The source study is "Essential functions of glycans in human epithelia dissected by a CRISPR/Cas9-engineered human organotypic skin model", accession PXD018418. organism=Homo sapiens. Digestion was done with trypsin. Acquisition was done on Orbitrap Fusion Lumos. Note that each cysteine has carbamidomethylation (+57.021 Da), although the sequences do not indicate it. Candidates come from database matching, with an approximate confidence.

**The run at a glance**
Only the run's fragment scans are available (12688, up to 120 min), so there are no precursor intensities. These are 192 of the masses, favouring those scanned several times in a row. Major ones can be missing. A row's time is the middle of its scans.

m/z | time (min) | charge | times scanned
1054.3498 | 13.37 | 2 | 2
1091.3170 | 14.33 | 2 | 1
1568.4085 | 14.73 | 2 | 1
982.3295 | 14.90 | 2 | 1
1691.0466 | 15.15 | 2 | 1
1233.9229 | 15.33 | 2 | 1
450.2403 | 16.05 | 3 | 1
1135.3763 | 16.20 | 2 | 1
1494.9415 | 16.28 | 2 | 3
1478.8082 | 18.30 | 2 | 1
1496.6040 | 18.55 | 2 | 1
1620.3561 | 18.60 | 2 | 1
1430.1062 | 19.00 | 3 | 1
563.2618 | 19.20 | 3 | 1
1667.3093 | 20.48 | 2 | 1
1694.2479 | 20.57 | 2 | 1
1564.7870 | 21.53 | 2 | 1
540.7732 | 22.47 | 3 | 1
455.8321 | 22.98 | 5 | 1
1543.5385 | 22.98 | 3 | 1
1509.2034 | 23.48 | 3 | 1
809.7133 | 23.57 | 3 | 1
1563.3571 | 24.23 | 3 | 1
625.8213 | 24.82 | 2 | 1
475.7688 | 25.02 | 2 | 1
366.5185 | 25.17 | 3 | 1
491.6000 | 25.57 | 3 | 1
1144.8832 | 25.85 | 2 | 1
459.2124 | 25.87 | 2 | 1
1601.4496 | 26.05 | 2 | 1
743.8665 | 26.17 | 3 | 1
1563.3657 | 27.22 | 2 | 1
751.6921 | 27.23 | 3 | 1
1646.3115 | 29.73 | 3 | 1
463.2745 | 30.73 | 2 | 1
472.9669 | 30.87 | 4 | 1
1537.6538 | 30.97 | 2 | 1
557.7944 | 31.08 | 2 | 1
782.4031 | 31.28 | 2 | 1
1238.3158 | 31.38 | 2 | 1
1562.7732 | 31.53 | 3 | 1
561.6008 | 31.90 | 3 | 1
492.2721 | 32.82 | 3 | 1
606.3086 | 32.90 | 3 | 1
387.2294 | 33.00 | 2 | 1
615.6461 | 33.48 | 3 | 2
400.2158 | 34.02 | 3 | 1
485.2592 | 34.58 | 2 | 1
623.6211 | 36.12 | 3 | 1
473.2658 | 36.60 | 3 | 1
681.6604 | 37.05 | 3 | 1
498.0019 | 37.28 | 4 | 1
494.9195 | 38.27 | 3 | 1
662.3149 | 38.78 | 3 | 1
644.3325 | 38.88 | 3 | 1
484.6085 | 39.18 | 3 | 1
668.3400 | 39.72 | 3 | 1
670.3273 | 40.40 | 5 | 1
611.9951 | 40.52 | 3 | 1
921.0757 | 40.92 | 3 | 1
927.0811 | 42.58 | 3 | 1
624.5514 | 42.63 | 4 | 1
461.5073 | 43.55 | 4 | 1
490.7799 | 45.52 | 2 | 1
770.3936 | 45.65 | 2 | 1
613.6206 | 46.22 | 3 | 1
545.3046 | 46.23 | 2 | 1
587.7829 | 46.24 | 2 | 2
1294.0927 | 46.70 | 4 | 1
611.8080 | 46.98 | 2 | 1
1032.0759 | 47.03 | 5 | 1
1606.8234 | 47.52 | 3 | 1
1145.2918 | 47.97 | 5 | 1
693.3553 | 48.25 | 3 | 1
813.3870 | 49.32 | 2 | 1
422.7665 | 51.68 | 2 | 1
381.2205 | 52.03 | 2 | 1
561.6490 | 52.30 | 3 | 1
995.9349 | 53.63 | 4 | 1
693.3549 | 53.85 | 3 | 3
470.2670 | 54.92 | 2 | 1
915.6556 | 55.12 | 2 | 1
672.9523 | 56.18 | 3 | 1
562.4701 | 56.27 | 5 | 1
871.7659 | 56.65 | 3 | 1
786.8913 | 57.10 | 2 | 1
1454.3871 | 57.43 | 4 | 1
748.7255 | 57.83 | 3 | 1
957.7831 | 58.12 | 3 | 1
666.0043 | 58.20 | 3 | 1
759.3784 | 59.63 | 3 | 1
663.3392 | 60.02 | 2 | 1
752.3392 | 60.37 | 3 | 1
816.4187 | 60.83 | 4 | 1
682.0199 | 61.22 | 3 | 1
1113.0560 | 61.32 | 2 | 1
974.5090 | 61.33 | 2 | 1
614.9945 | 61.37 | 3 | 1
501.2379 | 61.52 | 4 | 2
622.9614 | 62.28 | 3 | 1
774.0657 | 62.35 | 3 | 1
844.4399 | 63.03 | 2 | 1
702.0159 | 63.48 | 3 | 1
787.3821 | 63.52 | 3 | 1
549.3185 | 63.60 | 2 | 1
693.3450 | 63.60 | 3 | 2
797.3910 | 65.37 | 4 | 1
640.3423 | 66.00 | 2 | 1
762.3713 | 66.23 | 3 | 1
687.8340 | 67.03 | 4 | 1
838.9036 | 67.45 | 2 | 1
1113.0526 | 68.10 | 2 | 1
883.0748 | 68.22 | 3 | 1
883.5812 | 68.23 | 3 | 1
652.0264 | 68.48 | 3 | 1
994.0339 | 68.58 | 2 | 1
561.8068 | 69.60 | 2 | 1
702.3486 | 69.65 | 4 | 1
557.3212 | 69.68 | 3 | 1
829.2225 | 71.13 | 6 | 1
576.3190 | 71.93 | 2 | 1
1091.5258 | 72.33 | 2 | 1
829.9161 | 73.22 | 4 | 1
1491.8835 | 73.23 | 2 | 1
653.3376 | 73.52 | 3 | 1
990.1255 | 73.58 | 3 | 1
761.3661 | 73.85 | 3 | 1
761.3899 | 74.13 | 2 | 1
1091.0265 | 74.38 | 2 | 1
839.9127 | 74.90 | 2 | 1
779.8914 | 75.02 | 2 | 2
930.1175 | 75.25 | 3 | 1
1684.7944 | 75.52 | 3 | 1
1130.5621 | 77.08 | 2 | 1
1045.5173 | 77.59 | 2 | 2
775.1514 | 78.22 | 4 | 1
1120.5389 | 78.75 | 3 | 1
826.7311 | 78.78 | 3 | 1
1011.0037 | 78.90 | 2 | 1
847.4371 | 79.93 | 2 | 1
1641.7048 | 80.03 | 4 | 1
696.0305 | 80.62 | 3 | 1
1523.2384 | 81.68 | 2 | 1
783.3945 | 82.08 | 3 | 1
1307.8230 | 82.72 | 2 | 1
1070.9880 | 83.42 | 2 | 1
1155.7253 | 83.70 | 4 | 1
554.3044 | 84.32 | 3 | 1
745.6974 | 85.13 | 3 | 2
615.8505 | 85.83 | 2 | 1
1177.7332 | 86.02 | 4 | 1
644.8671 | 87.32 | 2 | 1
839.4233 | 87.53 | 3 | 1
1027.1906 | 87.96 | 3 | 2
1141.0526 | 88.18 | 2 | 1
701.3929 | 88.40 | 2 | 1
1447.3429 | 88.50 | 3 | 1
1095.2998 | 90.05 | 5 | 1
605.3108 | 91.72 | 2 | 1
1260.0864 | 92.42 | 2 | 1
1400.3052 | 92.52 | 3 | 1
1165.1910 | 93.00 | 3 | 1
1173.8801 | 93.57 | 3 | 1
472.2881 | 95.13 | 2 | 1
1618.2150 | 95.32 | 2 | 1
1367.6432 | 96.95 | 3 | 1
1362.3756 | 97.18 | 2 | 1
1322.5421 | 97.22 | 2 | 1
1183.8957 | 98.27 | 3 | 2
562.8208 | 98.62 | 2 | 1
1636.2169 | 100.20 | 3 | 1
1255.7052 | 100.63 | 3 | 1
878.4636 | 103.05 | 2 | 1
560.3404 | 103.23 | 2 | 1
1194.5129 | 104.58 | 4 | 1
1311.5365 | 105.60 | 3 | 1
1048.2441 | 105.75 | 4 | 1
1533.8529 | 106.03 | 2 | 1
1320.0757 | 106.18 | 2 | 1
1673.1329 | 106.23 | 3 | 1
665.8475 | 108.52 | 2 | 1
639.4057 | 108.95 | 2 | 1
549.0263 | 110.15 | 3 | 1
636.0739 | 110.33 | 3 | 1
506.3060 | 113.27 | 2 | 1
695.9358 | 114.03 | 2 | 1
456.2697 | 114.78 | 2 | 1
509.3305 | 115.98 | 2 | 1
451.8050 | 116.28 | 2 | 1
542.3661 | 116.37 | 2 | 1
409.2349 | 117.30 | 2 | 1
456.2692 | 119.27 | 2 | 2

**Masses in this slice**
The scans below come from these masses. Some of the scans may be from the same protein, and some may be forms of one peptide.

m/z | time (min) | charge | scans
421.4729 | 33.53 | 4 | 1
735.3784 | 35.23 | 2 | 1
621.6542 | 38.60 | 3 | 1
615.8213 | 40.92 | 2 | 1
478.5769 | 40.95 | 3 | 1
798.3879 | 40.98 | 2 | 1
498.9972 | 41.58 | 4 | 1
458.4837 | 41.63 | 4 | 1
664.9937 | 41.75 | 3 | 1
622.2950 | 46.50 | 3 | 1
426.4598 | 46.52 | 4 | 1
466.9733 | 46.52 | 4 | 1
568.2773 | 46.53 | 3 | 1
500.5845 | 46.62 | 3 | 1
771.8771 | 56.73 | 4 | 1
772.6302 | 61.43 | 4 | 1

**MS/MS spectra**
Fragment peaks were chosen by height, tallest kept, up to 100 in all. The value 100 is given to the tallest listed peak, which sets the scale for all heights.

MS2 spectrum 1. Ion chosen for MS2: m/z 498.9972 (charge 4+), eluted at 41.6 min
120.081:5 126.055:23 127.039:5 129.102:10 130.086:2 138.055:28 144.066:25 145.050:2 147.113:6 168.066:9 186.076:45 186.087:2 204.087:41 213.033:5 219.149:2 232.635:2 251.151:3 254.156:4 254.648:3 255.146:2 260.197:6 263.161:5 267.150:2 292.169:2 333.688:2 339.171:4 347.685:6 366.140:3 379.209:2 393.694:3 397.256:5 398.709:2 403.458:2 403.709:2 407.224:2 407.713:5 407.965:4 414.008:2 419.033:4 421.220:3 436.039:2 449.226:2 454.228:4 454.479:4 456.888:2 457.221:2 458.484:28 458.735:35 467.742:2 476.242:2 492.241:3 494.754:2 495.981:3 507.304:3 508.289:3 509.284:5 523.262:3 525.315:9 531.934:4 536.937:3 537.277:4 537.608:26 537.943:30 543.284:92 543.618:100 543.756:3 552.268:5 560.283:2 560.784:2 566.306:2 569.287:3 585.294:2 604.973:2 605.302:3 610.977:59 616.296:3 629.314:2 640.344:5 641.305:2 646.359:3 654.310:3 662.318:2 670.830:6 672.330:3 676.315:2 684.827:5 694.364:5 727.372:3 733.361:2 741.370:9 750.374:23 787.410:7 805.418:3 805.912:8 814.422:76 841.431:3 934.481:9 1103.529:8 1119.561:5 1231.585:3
Suggested sequence: KGVS[Glycan:O-HexNAc1Hex1]HGQFFDQHLK
Estimated probability: 90%
Other contenders: none in contention
Source protein: Alpha-1,3-mannosyl-glycoprotein 2-beta-N-acetylglucosaminyltransferase (MGAT1, P26572)
Explained peaks: 120.081 [imm. F], 129.102 [y1-H2O], 130.086 [y1-NH3], 138.055 [HexNAc fragment oxonium], 144.066 [HexNAc fragment oxonium], 147.113 [y1], 168.066 [HexNAc-2H2O oxonium], 186.076 [HexNAc-H2O oxonium], 186.087 [int(GQ)], 204.087 [HexNAc oxonium], 251.151 [int(HL)], 254.648 [y4-NH3 2+], 255.146 [b5 2+], 260.197 [y2], 263.161 [y4 2+], 339.171 [b7-NH3 2+], 347.685 [b7 2+], 366.140 [HexHexNAc oxonium], 379.209 [int(QHL)], 397.256 [y3], 407.713 [Y0 4+], 407.965 [Y0 4+ M+1], 421.220 [b8 2+], 456.888 [b12 3+], 457.221 [b12 3+ M+1], 458.484 [Y1 4+], 458.735 [y7-H2O 2+], 467.742 [y7 2+], 494.754 [b9 2+], 507.304 [y4-H2O], 508.289 [y4-NH3], 509.284 [b5], 523.262 [y8-NH3 2+], 525.315 [y4], 543.284 [Y0 3+], 543.618 [Y0 3+ M+1], 543.756 [b10-NH3 2+], 552.268 [b10 2+], 560.283 [y9 2+], 560.784 [y9 2+ M+1], 566.306 [b6], 610.977 [Y1 3+], 616.296 [b11 2+], 640.344 [y5], 672.330 [y11 2+], 676.315 [b12-NH3 2+], 684.827 [b12 2+], 694.364 [b7], 741.370 [b13 2+], 750.374 [y13 2+], 787.410 [y6], 814.422 [Y0 2+], 841.431 [b8], 934.481 [y7], 1103.529 [b10], 1119.561 [y9], 1231.585 [b11]

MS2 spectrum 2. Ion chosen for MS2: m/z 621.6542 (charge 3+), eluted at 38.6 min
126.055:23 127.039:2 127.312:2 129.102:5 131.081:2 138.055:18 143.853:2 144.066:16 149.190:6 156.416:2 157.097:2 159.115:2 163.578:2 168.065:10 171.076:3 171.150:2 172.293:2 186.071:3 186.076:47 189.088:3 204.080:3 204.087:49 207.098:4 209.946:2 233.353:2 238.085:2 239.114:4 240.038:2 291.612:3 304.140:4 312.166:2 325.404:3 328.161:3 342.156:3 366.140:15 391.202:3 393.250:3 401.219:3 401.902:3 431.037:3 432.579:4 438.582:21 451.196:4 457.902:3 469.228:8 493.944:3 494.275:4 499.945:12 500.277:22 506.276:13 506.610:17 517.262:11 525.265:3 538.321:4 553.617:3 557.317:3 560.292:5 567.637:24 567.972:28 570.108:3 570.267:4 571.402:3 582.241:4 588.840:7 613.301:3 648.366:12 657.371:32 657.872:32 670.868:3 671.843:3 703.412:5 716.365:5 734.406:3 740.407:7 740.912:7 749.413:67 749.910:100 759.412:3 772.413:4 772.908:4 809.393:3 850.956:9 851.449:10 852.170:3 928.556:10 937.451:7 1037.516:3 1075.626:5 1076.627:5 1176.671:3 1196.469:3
Suggested sequence: no confident match

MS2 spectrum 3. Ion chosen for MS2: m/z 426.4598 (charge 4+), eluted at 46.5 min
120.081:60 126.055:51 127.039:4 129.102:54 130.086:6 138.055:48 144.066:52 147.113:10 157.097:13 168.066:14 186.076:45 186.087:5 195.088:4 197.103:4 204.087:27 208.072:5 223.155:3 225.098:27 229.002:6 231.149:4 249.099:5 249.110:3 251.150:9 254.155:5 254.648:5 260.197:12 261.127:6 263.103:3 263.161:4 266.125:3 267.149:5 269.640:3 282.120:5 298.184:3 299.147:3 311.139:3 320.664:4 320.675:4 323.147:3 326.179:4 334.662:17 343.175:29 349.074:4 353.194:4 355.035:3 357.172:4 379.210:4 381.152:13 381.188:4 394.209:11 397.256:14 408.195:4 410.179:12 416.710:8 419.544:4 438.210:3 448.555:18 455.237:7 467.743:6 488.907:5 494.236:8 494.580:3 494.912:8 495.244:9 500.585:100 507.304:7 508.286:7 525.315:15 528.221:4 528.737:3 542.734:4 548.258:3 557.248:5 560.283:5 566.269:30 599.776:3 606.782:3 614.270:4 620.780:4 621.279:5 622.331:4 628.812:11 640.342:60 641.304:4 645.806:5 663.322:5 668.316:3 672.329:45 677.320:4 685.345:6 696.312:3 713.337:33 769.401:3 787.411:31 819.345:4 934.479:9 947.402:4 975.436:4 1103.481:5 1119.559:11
Suggested sequence: GVS[Glycan:O-HexNAc1]HGQFFDQHLK
Estimated probability: 90%
Other contenders: none in contention
Source protein: Alpha-1,3-mannosyl-glycoprotein 2-beta-N-acetylglucosaminyltransferase (MGAT1, P26572)
Explained peaks: 120.081 [imm. F], 129.102 [a2], 130.086 [y1-NH3], 138.055 [HexNAc fragment oxonium], 144.066 [HexNAc fragment oxonium], 147.113 [y1], 157.097 [b2], 168.066 [HexNAc-2H2O oxonium], 186.076 [HexNAc-H2O oxonium], 186.087 [int(GQ)], 195.088 [int(HG)], 197.103 [int(SH-CO)], 204.087 [HexNAc oxonium], 223.155 [int(HL-CO)], 225.098 [int(SH)], 251.150 [int(HL)], 254.648 [y4-NH3 2+], 260.197 [y2], 263.103 [int(FD)], 263.161 [y4 2+], 266.125 [int(QH)], 282.120 [int(SHG)], 320.675 [y5 2+], 323.147 [int(HGQ)], 353.194 [a4], 357.172 [b7 2+], 379.210 [int(QHL)], 381.152 [int(DQH)], 381.188 [b4], 394.209 [y6 2+], 397.256 [y3], 410.179 [int(SHGQ)], 419.544 [y10 3+], 438.210 [b5], 448.555 [y11 3+], 467.743 [y7 2+], 494.236 [int(DQHL)], 500.585 [Y0 3+], 507.304 [y4-H2O], 508.286 [y4-NH3], 525.315 [y4], 528.221 [int(FDQH)], 548.258 [b6-H2O], 560.283 [y9 2+], 566.269 [b6], 620.780 [b11 2+], 621.279 [b11 2+ M+1], 622.331 [y5-H2O], 628.812 [y10 2+], 640.342 [y5], 663.322 [y11-H2O 2+], 668.316 [b12-H2O 2+], 672.329 [y11 2+], 677.320 [b12 2+], 685.345 [a7], 696.312 [b7-NH3], 713.337 [b7], 769.401 [y6-H2O], 787.411 [y6], 934.479 [y7], 975.436 [b9], 1119.559 [y9]

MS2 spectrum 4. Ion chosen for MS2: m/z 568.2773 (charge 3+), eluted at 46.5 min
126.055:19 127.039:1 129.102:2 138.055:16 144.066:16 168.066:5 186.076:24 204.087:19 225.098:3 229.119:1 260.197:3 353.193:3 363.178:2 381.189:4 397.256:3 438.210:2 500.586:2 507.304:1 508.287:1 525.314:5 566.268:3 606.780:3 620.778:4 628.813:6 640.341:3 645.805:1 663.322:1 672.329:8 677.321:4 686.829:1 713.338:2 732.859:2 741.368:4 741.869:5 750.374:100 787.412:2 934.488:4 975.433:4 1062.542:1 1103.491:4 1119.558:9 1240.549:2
Suggested sequence: GVS[Glycan:O-HexNAc1]HGQFFDQHLK
Estimated probability: 90%
Other contenders: none in contention
Source protein: Alpha-1,3-mannosyl-glycoprotein 2-beta-N-acetylglucosaminyltransferase (MGAT1, P26572)
Explained peaks: 129.102 [a2], 138.055 [HexNAc fragment oxonium], 144.066 [HexNAc fragment oxonium], 168.066 [HexNAc-2H2O oxonium], 186.076 [HexNAc-H2O oxonium], 204.087 [HexNAc oxonium], 225.098 [int(SH)], 260.197 [y2], 353.193 [a4], 363.178 [b4-H2O], 381.189 [b4], 397.256 [y3], 438.210 [b5], 500.586 [Y0 3+], 507.304 [y4-H2O], 508.287 [y4-NH3], 525.314 [y4], 566.268 [b6], 620.778 [b11 2+], 628.813 [y10 2+], 640.341 [y5], 663.322 [y11-H2O 2+], 672.329 [y11 2+], 677.321 [b12 2+], 713.338 [b7], 750.374 [Y0 2+], 787.412 [y6], 975.433 [b9], 1062.542 [y8], 1103.491 [b10], 1119.558 [y9], 1240.549 [b11]

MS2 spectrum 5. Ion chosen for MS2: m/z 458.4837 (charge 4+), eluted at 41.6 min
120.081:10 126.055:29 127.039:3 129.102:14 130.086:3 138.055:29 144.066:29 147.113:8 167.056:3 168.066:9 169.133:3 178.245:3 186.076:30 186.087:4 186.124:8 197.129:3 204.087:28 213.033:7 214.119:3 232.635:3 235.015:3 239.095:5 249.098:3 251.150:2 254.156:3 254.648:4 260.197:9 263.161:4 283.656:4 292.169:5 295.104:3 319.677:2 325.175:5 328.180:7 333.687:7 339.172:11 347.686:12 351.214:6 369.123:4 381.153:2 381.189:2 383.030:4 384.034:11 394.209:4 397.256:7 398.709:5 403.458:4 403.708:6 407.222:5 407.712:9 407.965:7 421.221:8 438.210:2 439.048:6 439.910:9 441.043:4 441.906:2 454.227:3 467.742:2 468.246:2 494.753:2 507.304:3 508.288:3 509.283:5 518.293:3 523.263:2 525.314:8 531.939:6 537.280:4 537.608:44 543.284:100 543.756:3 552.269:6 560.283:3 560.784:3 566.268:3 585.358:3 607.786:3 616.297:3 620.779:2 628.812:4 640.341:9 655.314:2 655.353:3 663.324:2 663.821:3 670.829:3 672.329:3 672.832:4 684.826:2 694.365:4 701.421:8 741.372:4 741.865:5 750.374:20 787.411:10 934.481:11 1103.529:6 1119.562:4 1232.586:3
Suggested sequence: KGVS[Glycan:O-HexNAc1]HGQFFDQHLK
Estimated probability: 90%
Other contenders: none in contention
Source protein: Alpha-1,3-mannosyl-glycoprotein 2-beta-N-acetylglucosaminyltransferase (MGAT1, P26572)
Explained peaks: 120.081 [imm. F], 129.102 [y1-H2O], 130.086 [y1-NH3], 138.055 [HexNAc fragment oxonium], 144.066 [HexNAc fragment oxonium], 147.113 [y1], 168.066 [HexNAc-2H2O oxonium], 186.076 [HexNAc-H2O oxonium], 186.087 [int(GQ)], 186.124 [b2], 204.087 [HexNAc oxonium], 214.119 [y5 3+], 251.150 [int(HL)], 254.648 [y4-NH3 2+], 260.197 [y2], 263.161 [y4 2+], 283.656 [b6 2+], 339.172 [b7-NH3 2+], 347.686 [b7 2+], 381.153 [int(DQH)], 381.189 [int(GVSH)], 394.209 [y6 2+], 397.256 [y3], 407.712 [Y0 4+], 407.965 [Y0 4+ M+1], 421.221 [b8 2+], 467.742 [y7 2+], 468.246 [y7 2+ M+1], 494.753 [b9 2+], 507.304 [y4-H2O], 508.288 [y4-NH3], 509.283 [b5], 523.263 [y8-NH3 2+], 525.314 [y4], 543.284 [Y0 3+], 543.756 [b10-NH3 2+], 552.269 [b10 2+], 560.283 [y9 2+], 560.784 [y9 2+ M+1], 607.786 [b11-NH3 2+], 616.297 [b11 2+], 628.812 [y10 2+], 640.341 [y5], 663.324 [y11-H2O 2+], 663.821 [y11-NH3 2+], 672.329 [y11 2+], 672.832 [y11 2+ M+1], 684.826 [b12 2+], 694.365 [b7], 741.372 [b13 2+], 741.865 [y13-NH3 2+], 750.374 [y13 2+], 787.411 [y6], 934.481 [y7], 1103.529 [b10], 1119.562 [y9]

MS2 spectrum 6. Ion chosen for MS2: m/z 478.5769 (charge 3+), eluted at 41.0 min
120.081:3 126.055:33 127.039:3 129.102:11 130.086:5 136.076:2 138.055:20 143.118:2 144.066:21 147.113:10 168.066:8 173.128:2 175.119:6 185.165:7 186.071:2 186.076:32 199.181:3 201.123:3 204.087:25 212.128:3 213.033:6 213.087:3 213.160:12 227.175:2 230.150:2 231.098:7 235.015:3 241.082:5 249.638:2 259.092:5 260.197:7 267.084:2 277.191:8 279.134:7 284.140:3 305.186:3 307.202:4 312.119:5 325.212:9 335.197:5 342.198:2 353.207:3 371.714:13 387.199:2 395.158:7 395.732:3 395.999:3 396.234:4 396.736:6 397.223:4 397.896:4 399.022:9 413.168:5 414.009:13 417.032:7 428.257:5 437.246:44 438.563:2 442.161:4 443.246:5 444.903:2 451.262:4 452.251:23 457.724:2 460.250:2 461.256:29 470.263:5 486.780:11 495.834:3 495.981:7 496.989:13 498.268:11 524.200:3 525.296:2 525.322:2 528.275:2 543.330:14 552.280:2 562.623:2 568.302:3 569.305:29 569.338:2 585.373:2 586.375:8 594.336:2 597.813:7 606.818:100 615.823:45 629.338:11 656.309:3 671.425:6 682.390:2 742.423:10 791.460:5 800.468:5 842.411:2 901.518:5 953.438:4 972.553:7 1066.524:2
Suggested sequence: EEAT[Glycan:O-HexNAc1]EKPWLK
Estimated probability: 90%
Other contenders: none in contention
Source protein: Polypeptide N-acetylgalactosaminyltransferase 6 (GALNT6, Q8NCL4)
Explained peaks: 129.102 [y1-H2O], 130.086 [y1-NH3], 138.055 [HexNAc fragment oxonium], 144.066 [HexNAc fragment oxonium], 147.113 [y1], 168.066 [HexNAc-2H2O oxonium], 186.076 [HexNAc-H2O oxonium], 204.087 [HexNAc oxonium], 231.098 [a2], 241.082 [b2-H2O], 259.092 [b2], 260.197 [y2], 312.119 [b3-H2O], 397.223 [int(PWL)], 413.168 [b4-H2O], 451.262 [y7 2+], 486.780 [y8 2+], 525.322 [y4-H2O], 543.330 [y4], 615.823 [Y0 2+], 671.425 [y5], 800.468 [y6], 901.518 [y7], 953.438 [b8-H2O], 972.553 [y8], 1066.524 [b9-H2O]

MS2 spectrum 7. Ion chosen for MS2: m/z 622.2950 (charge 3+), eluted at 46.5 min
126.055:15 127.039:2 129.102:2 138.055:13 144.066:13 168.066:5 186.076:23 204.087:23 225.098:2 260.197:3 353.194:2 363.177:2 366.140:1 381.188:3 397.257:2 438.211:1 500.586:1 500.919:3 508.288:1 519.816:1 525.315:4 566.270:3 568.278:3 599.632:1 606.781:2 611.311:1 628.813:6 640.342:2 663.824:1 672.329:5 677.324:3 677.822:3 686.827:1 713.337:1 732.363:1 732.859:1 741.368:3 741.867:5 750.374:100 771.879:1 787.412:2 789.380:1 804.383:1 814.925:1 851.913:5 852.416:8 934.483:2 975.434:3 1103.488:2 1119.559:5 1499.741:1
Suggested sequence: GVS[Glycan:O-HexNAc1Hex1]HGQFFDQHLK
Estimated probability: 90%
Other contenders: none in contention
Source protein: Alpha-1,3-mannosyl-glycoprotein 2-beta-N-acetylglucosaminyltransferase (MGAT1, P26572)
Explained peaks: 129.102 [a2], 138.055 [HexNAc fragment oxonium], 144.066 [HexNAc fragment oxonium], 168.066 [HexNAc-2H2O oxonium], 186.076 [HexNAc-H2O oxonium], 204.087 [HexNAc oxonium], 225.098 [int(SH)], 260.197 [y2], 353.194 [a4], 363.177 [b4-H2O], 366.140 [HexHexNAc oxonium], 381.188 [b4], 397.257 [y3], 438.211 [b5], 500.586 [Y0 3+], 508.288 [y4-NH3], 525.315 [y4], 566.270 [b6], 568.278 [Y1 3+], 628.813 [y10 2+], 640.342 [y5], 672.329 [y11 2+], 677.324 [b12 2+], 677.822 [b12 2+ M+1], 713.337 [b7], 750.374 [Y0 2+], 787.412 [y6], 851.913 [Y1 2+], 852.416 [Y1 2+ M+1], 934.483 [y7], 975.434 [b9], 1103.488 [b10], 1119.559 [y9], 1499.741 [Y0]

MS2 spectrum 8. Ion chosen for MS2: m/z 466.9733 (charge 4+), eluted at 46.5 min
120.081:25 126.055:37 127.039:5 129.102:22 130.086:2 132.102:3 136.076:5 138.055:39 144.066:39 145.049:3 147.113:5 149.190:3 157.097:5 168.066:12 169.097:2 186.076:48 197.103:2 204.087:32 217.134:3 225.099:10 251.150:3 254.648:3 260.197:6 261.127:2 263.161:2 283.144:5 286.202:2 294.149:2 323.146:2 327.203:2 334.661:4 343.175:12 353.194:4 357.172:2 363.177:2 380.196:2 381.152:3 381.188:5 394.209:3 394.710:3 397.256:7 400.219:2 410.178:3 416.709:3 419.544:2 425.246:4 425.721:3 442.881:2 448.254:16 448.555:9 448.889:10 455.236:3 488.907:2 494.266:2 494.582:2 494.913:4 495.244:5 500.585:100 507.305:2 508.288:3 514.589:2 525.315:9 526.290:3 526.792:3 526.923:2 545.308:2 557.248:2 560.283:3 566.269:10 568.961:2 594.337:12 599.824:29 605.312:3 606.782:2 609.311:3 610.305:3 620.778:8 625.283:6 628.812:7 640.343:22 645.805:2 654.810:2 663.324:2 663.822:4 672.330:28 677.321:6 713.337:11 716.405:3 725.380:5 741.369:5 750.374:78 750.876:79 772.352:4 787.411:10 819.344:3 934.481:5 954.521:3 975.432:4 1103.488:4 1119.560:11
Suggested sequence: GVS[Glycan:O-HexNAc1Hex1]HGQFFDQHLK
Estimated probability: 90%
Other contenders: none in contention
Source protein: Alpha-1,3-mannosyl-glycoprotein 2-beta-N-acetylglucosaminyltransferase (MGAT1, P26572)
Explained peaks: 120.081 [imm. F], 129.102 [a2], 130.086 [y1-NH3], 138.055 [HexNAc fragment oxonium], 144.066 [HexNAc fragment oxonium], 147.113 [y1], 157.097 [b2], 168.066 [HexNAc-2H2O oxonium], 186.076 [HexNAc-H2O oxonium], 197.103 [int(SH-CO)], 204.087 [HexNAc oxonium], 225.099 [int(SH)], 251.150 [int(HL)], 254.648 [y4-NH3 2+], 260.197 [y2], 263.161 [y4 2+], 323.146 [int(HGQ)], 353.194 [a4], 357.172 [b7 2+], 363.177 [b4-H2O], 381.152 [int(DQH)], 381.188 [b4], 394.209 [y6 2+], 397.256 [y3], 410.178 [int(SHGQ)], 419.544 [y10 3+], 448.555 [y11 3+], 448.889 [y11 3+ M+1], 500.585 [Y0 3+], 507.305 [y4-H2O], 508.288 [y4-NH3], 525.315 [y4], 560.283 [y9 2+], 566.269 [b6], 620.778 [b11 2+], 628.812 [y10 2+], 640.343 [y5], 663.324 [y11-H2O 2+], 672.330 [y11 2+], 677.321 [b12 2+], 713.337 [b7], 750.374 [Y0 2+], 750.876 [Y0 2+ M+1], 787.411 [y6], 934.481 [y7], 975.432 [b9], 1103.488 [b10], 1119.560 [y9]

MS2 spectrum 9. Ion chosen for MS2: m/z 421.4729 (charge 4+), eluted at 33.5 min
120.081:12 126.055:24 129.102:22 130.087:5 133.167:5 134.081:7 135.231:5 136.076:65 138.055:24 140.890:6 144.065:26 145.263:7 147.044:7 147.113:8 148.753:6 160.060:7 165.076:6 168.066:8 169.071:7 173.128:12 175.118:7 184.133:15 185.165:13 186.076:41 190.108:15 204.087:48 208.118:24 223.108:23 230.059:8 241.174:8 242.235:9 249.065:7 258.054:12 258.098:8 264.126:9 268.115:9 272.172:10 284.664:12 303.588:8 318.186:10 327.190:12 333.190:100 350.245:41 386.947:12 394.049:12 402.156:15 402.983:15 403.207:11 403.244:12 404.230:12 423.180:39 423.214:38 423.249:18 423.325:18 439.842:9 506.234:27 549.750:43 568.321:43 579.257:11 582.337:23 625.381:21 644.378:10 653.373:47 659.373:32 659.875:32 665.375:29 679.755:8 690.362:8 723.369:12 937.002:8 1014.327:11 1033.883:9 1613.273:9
Suggested sequence: GRVPT[Glycan:O-HexNAc1Hex1]AAPPAQPR
Estimated probability: 90%
Other contenders: none in contention
Source protein: Alpha-1,3-mannosyl-glycoprotein 2-beta-N-acetylglucosaminyltransferase (MGAT1, P26572)
Explained peaks: 138.055 [HexNAc fragment oxonium], 144.065 [HexNAc fragment oxonium], 168.066 [HexNAc-2H2O oxonium], 175.118 [y1], 186.076 [HexNAc-H2O oxonium], 204.087 [HexNAc oxonium], 272.172 [y2], 284.664 [y5 2+], 318.186 [b7-H2O 2+], 327.190 [b7 2+], 333.190 [y6 2+], 404.230 [y8 2+], 568.321 [y5], 582.337 [b6], 625.381 [a7], 653.373 [b7], 659.373 [Y0 2+], 659.875 [Y0 2+ M+1], 665.375 [y6]

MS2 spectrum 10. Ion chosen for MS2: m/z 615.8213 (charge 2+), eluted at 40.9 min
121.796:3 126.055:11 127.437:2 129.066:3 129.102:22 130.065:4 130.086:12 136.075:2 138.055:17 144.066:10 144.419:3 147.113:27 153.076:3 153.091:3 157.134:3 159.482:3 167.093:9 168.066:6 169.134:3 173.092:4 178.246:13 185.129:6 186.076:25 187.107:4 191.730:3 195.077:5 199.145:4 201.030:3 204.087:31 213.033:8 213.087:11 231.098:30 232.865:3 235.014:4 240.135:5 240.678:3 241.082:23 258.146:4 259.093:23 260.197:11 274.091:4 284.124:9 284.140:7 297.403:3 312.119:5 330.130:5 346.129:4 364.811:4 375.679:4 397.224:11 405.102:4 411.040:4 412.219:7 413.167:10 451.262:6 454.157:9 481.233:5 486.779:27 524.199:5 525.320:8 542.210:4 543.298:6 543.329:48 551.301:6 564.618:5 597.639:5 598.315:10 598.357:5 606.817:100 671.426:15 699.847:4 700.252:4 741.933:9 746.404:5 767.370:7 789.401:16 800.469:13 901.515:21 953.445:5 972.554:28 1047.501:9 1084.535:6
Suggested sequence: EEATEKPWLK
Estimated probability: 99%
Other contenders: none in contention
Source protein: Polypeptide N-acetylgalactosaminyltransferase 6 (GALNT6, Q8NCL4)
Explained peaks: 129.102 [y1-H2O], 130.086 [y1-NH3], 147.113 [y1], 173.092 [int(AT)], 231.098 [a2], 240.135 [int(EK-H2O)], 241.082 [b2-H2O], 258.146 [int(EK)], 259.093 [b2], 260.197 [y2], 284.140 [int(PW)], 312.119 [b3-H2O], 330.130 [b3], 397.224 [int(PWL)], 413.167 [b4-H2O], 451.262 [y7 2+], 486.779 [y8 2+], 525.320 [y4-H2O], 542.210 [b5-H2O], 543.329 [y4], 551.301 [y9 2+], 606.817 [prec-H2O 2+], 671.426 [y5], 800.469 [y6], 901.515 [y7], 953.445 [b8-H2O], 972.554 [y8], 1084.535 [b9]

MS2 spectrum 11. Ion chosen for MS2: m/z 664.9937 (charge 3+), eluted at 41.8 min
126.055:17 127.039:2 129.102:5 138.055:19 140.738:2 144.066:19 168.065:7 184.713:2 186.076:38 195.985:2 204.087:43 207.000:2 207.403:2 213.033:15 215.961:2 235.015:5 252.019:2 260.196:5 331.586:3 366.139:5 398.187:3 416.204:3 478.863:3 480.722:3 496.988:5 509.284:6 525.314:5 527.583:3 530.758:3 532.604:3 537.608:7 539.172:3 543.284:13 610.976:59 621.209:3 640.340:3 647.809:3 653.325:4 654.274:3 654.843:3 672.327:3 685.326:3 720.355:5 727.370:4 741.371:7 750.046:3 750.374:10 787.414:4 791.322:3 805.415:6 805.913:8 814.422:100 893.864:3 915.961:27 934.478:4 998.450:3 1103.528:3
Suggested sequence: KGVS[Glycan:O-HexNAc1Hex1]HGQFFDQHLK
Estimated probability: 90%
Other contenders: none in contention
Source protein: Alpha-1,3-mannosyl-glycoprotein 2-beta-N-acetylglucosaminyltransferase (MGAT1, P26572)
Explained peaks: 129.102 [y1-H2O], 138.055 [HexNAc fragment oxonium], 144.066 [HexNAc fragment oxonium], 168.065 [HexNAc-2H2O oxonium], 186.076 [HexNAc-H2O oxonium], 204.087 [HexNAc oxonium], 260.196 [y2], 366.139 [HexHexNAc oxonium], 509.284 [b5], 525.314 [y4], 543.284 [Y0 3+], 610.976 [Y1 3+], 640.340 [y5], 672.327 [y11 2+], 741.371 [b13 2+], 750.374 [y13 2+], 787.414 [y6], 814.422 [Y0 2+], 915.961 [Y1 2+], 934.478 [y7], 1103.528 [b10]

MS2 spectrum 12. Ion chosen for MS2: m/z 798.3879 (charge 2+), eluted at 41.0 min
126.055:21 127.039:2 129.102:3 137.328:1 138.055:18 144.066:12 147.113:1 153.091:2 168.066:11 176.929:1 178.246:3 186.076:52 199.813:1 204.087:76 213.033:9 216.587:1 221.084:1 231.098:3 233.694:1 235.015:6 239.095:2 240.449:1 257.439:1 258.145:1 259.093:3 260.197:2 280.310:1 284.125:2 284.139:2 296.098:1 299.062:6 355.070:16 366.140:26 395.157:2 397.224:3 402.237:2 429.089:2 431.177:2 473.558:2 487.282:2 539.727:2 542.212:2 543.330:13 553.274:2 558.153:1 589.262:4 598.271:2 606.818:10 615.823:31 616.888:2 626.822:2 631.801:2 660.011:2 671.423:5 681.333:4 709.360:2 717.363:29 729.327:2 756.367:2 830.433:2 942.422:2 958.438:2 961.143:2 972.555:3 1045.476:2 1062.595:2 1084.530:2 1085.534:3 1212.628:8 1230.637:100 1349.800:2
Suggested sequence: EEAT[Glycan:O-HexNAc1Hex1]EKPWLK
Estimated probability: 90%
Other contenders: none in contention
Source protein: Polypeptide N-acetylgalactosaminyltransferase 6 (GALNT6, Q8NCL4)
Explained peaks: 129.102 [y1-H2O], 138.055 [HexNAc fragment oxonium], 144.066 [HexNAc fragment oxonium], 147.113 [y1], 168.066 [HexNAc-2H2O oxonium], 186.076 [HexNAc-H2O oxonium], 204.087 [HexNAc oxonium], 231.098 [a2], 258.145 [int(EK)], 259.093 [b2], 260.197 [y2], 284.139 [int(PW)], 366.140 [HexHexNAc oxonium], 397.224 [int(PWL)], 431.177 [b4], 542.212 [b5-H2O], 543.330 [y4], 615.823 [Y0 2+], 671.423 [y5], 717.363 [Y1 2+], 972.555 [y8], 1084.530 [b9], 1085.534 [b9 M+1], 1230.637 [Y0]

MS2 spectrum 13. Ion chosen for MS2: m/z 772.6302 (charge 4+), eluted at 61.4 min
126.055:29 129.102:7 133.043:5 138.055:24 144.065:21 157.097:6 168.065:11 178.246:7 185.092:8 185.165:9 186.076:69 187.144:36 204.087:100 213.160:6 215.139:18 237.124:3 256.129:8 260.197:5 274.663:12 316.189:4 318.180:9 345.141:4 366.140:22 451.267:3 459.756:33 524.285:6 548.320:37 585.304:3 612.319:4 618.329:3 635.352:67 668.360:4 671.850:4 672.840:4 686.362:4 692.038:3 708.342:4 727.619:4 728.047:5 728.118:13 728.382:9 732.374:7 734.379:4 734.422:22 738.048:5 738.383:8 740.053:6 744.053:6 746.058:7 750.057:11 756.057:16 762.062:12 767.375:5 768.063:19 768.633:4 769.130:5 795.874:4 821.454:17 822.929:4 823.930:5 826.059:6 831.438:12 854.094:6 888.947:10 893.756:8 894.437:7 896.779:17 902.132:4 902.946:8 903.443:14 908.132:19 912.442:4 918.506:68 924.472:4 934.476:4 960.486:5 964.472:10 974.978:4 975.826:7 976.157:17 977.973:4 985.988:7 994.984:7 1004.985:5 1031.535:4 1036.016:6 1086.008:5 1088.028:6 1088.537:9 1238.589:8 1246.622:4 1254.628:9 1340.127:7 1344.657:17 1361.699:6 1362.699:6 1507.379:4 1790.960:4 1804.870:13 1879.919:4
Suggested sequence: TLTNEASTKKVELDNCPSVSPYLR + O-linked sugar of composition HexNAc1Hex1 (+365.132 Da) (site open)
Estimated probability: 90%
Other contenders: none in contention
Source protein: Beta-1,4-galactosyltransferase 4 (B4GALT4, O60513)
Explained peaks: 133.043 [imm. C(cam)], 138.055 [HexNAc fragment oxonium], 144.065 [HexNAc fragment oxonium], 157.097 [int(PS-CO)], 168.065 [HexNAc-2H2O oxonium], 185.092 [int(PS)], 186.076 [HexNAc-H2O oxonium], 187.144 [a2], 204.087 [HexNAc oxonium], 215.139 [b2], 274.663 [y4 2+], 316.189 [b3], 318.180 [y5 2+], 345.141 [int(TNE)], 366.140 [HexHexNAc oxonium], 451.267 [y3], 459.756 [y8 2+], 548.320 [y4], 618.329 [y5-NH3], 635.352 [y5], 734.422 [y6], 821.454 [y7], 822.929 [b15 2+], 888.947 [y15 2+], 894.437 [b16-NH3 2+], 902.946 [b16 2+], 903.443 [b16 2+ M+1], 908.132 [Y0 3+], 918.506 [y8], 975.826 [Y1 3+], 976.157 [Y1 3+ M+1], 985.988 [b18-H2O 2+], 994.984 [b18 2+], 1036.016 [b19-NH3 2+], 1088.028 [b20 2+], 1088.537 [b20 2+ M+1], 1254.628 [y22 2+], 1361.699 [Y0 2+], 1804.870 [b16]

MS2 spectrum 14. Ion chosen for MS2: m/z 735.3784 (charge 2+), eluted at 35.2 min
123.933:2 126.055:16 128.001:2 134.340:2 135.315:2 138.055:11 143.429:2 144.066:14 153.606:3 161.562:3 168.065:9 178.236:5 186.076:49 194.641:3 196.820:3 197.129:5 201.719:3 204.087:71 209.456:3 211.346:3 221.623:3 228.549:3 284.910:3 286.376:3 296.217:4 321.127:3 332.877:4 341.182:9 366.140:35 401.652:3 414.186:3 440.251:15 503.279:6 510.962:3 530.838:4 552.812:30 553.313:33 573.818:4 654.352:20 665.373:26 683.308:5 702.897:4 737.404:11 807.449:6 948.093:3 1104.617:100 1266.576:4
Suggested sequence: VPT[Glycan:O-HexNAc1Hex1]AAPPAQPR
Estimated probability: 90%
Other contenders: none in contention
Source protein: Alpha-1,3-mannosyl-glycoprotein 2-beta-N-acetylglucosaminyltransferase (MGAT1, P26572)
Explained peaks: 138.055 [HexNAc fragment oxonium], 144.066 [HexNAc fragment oxonium], 168.065 [HexNAc-2H2O oxonium], 186.076 [HexNAc-H2O oxonium], 197.129 [b2], 204.087 [HexNAc oxonium], 341.182 [int(PTAA)], 366.140 [HexHexNAc oxonium], 440.251 [b5], 503.279 [y10 2+], 552.812 [Y0 2+], 553.313 [Y0 2+ M+1], 654.352 [Y1 2+], 665.373 [y6], 807.449 [y8], 1104.617 [Y0]

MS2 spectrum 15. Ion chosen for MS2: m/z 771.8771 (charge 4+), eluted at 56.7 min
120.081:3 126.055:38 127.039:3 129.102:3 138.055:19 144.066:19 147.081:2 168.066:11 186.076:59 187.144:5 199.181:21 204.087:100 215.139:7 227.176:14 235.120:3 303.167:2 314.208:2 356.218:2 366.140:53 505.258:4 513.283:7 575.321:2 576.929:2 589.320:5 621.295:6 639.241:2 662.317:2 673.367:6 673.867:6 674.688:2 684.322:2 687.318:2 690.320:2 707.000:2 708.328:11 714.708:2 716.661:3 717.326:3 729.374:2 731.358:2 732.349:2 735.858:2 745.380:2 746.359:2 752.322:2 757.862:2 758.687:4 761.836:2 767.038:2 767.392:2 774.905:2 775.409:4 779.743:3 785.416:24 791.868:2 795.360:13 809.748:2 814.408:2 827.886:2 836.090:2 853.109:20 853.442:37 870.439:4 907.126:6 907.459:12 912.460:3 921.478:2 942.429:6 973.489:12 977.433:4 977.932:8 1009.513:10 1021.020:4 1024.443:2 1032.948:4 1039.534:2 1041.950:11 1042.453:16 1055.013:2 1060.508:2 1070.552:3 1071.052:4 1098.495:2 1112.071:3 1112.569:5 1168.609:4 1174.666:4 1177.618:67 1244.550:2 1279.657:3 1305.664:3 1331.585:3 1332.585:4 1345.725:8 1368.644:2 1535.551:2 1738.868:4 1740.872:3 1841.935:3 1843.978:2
Suggested sequence: unidentified

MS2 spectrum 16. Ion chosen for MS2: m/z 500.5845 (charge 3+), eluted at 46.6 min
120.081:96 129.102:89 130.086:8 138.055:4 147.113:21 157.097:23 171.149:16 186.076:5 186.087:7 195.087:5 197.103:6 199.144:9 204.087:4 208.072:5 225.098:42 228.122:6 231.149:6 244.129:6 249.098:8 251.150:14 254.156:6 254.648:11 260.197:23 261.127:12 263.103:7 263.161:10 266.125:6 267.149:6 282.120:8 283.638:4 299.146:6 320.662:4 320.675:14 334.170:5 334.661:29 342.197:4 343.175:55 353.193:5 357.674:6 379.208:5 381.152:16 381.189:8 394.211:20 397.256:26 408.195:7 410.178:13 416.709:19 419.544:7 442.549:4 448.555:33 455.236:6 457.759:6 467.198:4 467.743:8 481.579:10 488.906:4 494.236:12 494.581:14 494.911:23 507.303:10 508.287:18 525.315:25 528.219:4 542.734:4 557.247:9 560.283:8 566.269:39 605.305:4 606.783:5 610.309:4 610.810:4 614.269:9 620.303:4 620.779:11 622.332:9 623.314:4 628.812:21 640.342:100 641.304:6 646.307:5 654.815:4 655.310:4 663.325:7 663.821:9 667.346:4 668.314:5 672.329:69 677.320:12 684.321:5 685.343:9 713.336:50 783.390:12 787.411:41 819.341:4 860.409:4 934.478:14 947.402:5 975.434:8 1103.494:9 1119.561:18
Suggested sequence: GVSHGQFFDQHLK
Estimated probability: 99%
Other contenders: none in contention
Source protein: Alpha-1,3-mannosyl-glycoprotein 2-beta-N-acetylglucosaminyltransferase (MGAT1, P26572)
Explained peaks: 120.081 [imm. F], 129.102 [a2], 130.086 [y1-NH3], 147.113 [y1], 157.097 [b2], 186.087 [int(GQ)], 195.087 [int(HG)], 197.103 [int(SH-CO)], 225.098 [int(SH)], 244.129 [b3], 251.150 [int(HL)], 254.648 [y4-NH3 2+], 260.197 [y2], 263.103 [int(FD)], 263.161 [y4 2+], 266.125 [int(QH)], 282.120 [int(SHG)], 283.638 [b6 2+], 320.675 [y5 2+], 353.193 [a4], 379.208 [int(QHL)], 381.152 [int(DQH)], 381.189 [b4], 394.211 [y6 2+], 397.256 [y3], 410.178 [int(SHGQ)], 419.544 [y10 3+], 448.555 [y11 3+], 467.743 [y7 2+], 481.579 [y12 3+], 494.236 [int(DQHL)], 494.581 [prec-H2O 3+], 494.911 [prec-NH3 3+], 507.303 [y4-H2O], 508.287 [y4-NH3], 525.315 [y4], 528.219 [int(FDQH)], 560.283 [y9 2+], 566.269 [b6], 620.303 [y10-NH3 2+], 620.779 [b11 2+], 622.332 [y5-H2O], 623.314 [y5-NH3], 628.812 [y10 2+], 640.342 [y5], 663.325 [y11-H2O 2+], 663.821 [y11-NH3 2+], 668.314 [b12-H2O 2+], 672.329 [y11 2+], 677.320 [b12 2+], 685.343 [a7], 713.336 [b7], 787.411 [y6], 860.409 [b8], 934.478 [y7], 975.434 [b9], 1103.494 [b10], 1119.561 [y9]

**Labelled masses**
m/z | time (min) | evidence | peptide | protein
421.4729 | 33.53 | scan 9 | GRVPT[Glycan:O-HexNAc1Hex1]AAPPAQPR | MGAT1
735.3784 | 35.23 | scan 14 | VPT[Glycan:O-HexNAc1Hex1]AAPPAQPR | MGAT1
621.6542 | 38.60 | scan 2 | not assigned | -
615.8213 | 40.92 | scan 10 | EEATEKPWLK | GALNT6
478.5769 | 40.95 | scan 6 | EEAT[Glycan:O-HexNAc1]EKPWLK | GALNT6
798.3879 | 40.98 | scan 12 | EEAT[Glycan:O-HexNAc1Hex1]EKPWLK | GALNT6
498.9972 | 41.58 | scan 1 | KGVS[Glycan:O-HexNAc1Hex1]HGQFFDQHLK | MGAT1
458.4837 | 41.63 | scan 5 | KGVS[Glycan:O-HexNAc1]HGQFFDQHLK | MGAT1
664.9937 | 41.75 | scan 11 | KGVS[Glycan:O-HexNAc1Hex1]HGQFFDQHLK | MGAT1
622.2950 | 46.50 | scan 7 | GVS[Glycan:O-HexNAc1Hex1]HGQFFDQHLK | MGAT1
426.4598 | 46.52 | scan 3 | GVS[Glycan:O-HexNAc1]HGQFFDQHLK | MGAT1
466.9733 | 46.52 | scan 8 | GVS[Glycan:O-HexNAc1Hex1]HGQFFDQHLK | MGAT1
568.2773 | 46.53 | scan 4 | GVS[Glycan:O-HexNAc1]HGQFFDQHLK | MGAT1
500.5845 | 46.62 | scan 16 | GVSHGQFFDQHLK | MGAT1
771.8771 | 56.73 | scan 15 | not assigned | -
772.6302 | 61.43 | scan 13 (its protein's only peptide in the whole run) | TLTNEASTKKVELDNCPSVSPYLR plus O-linked sugar of composition HexNAc1Hex1 (+365.132 Da), site not determined | B4GALT4 (rests on one peptide)

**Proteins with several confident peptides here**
- Scans 1, 3, 4, 5, 7, 8, 9, 11, 14 and 16: 4 peptides of Alpha-1,3-mannosyl-glycoprotein 2-beta-N-acetylglucosaminyltransferase (MGAT1, P26572). These scans cover residues 84-96 and 317-330 of its 445 residues.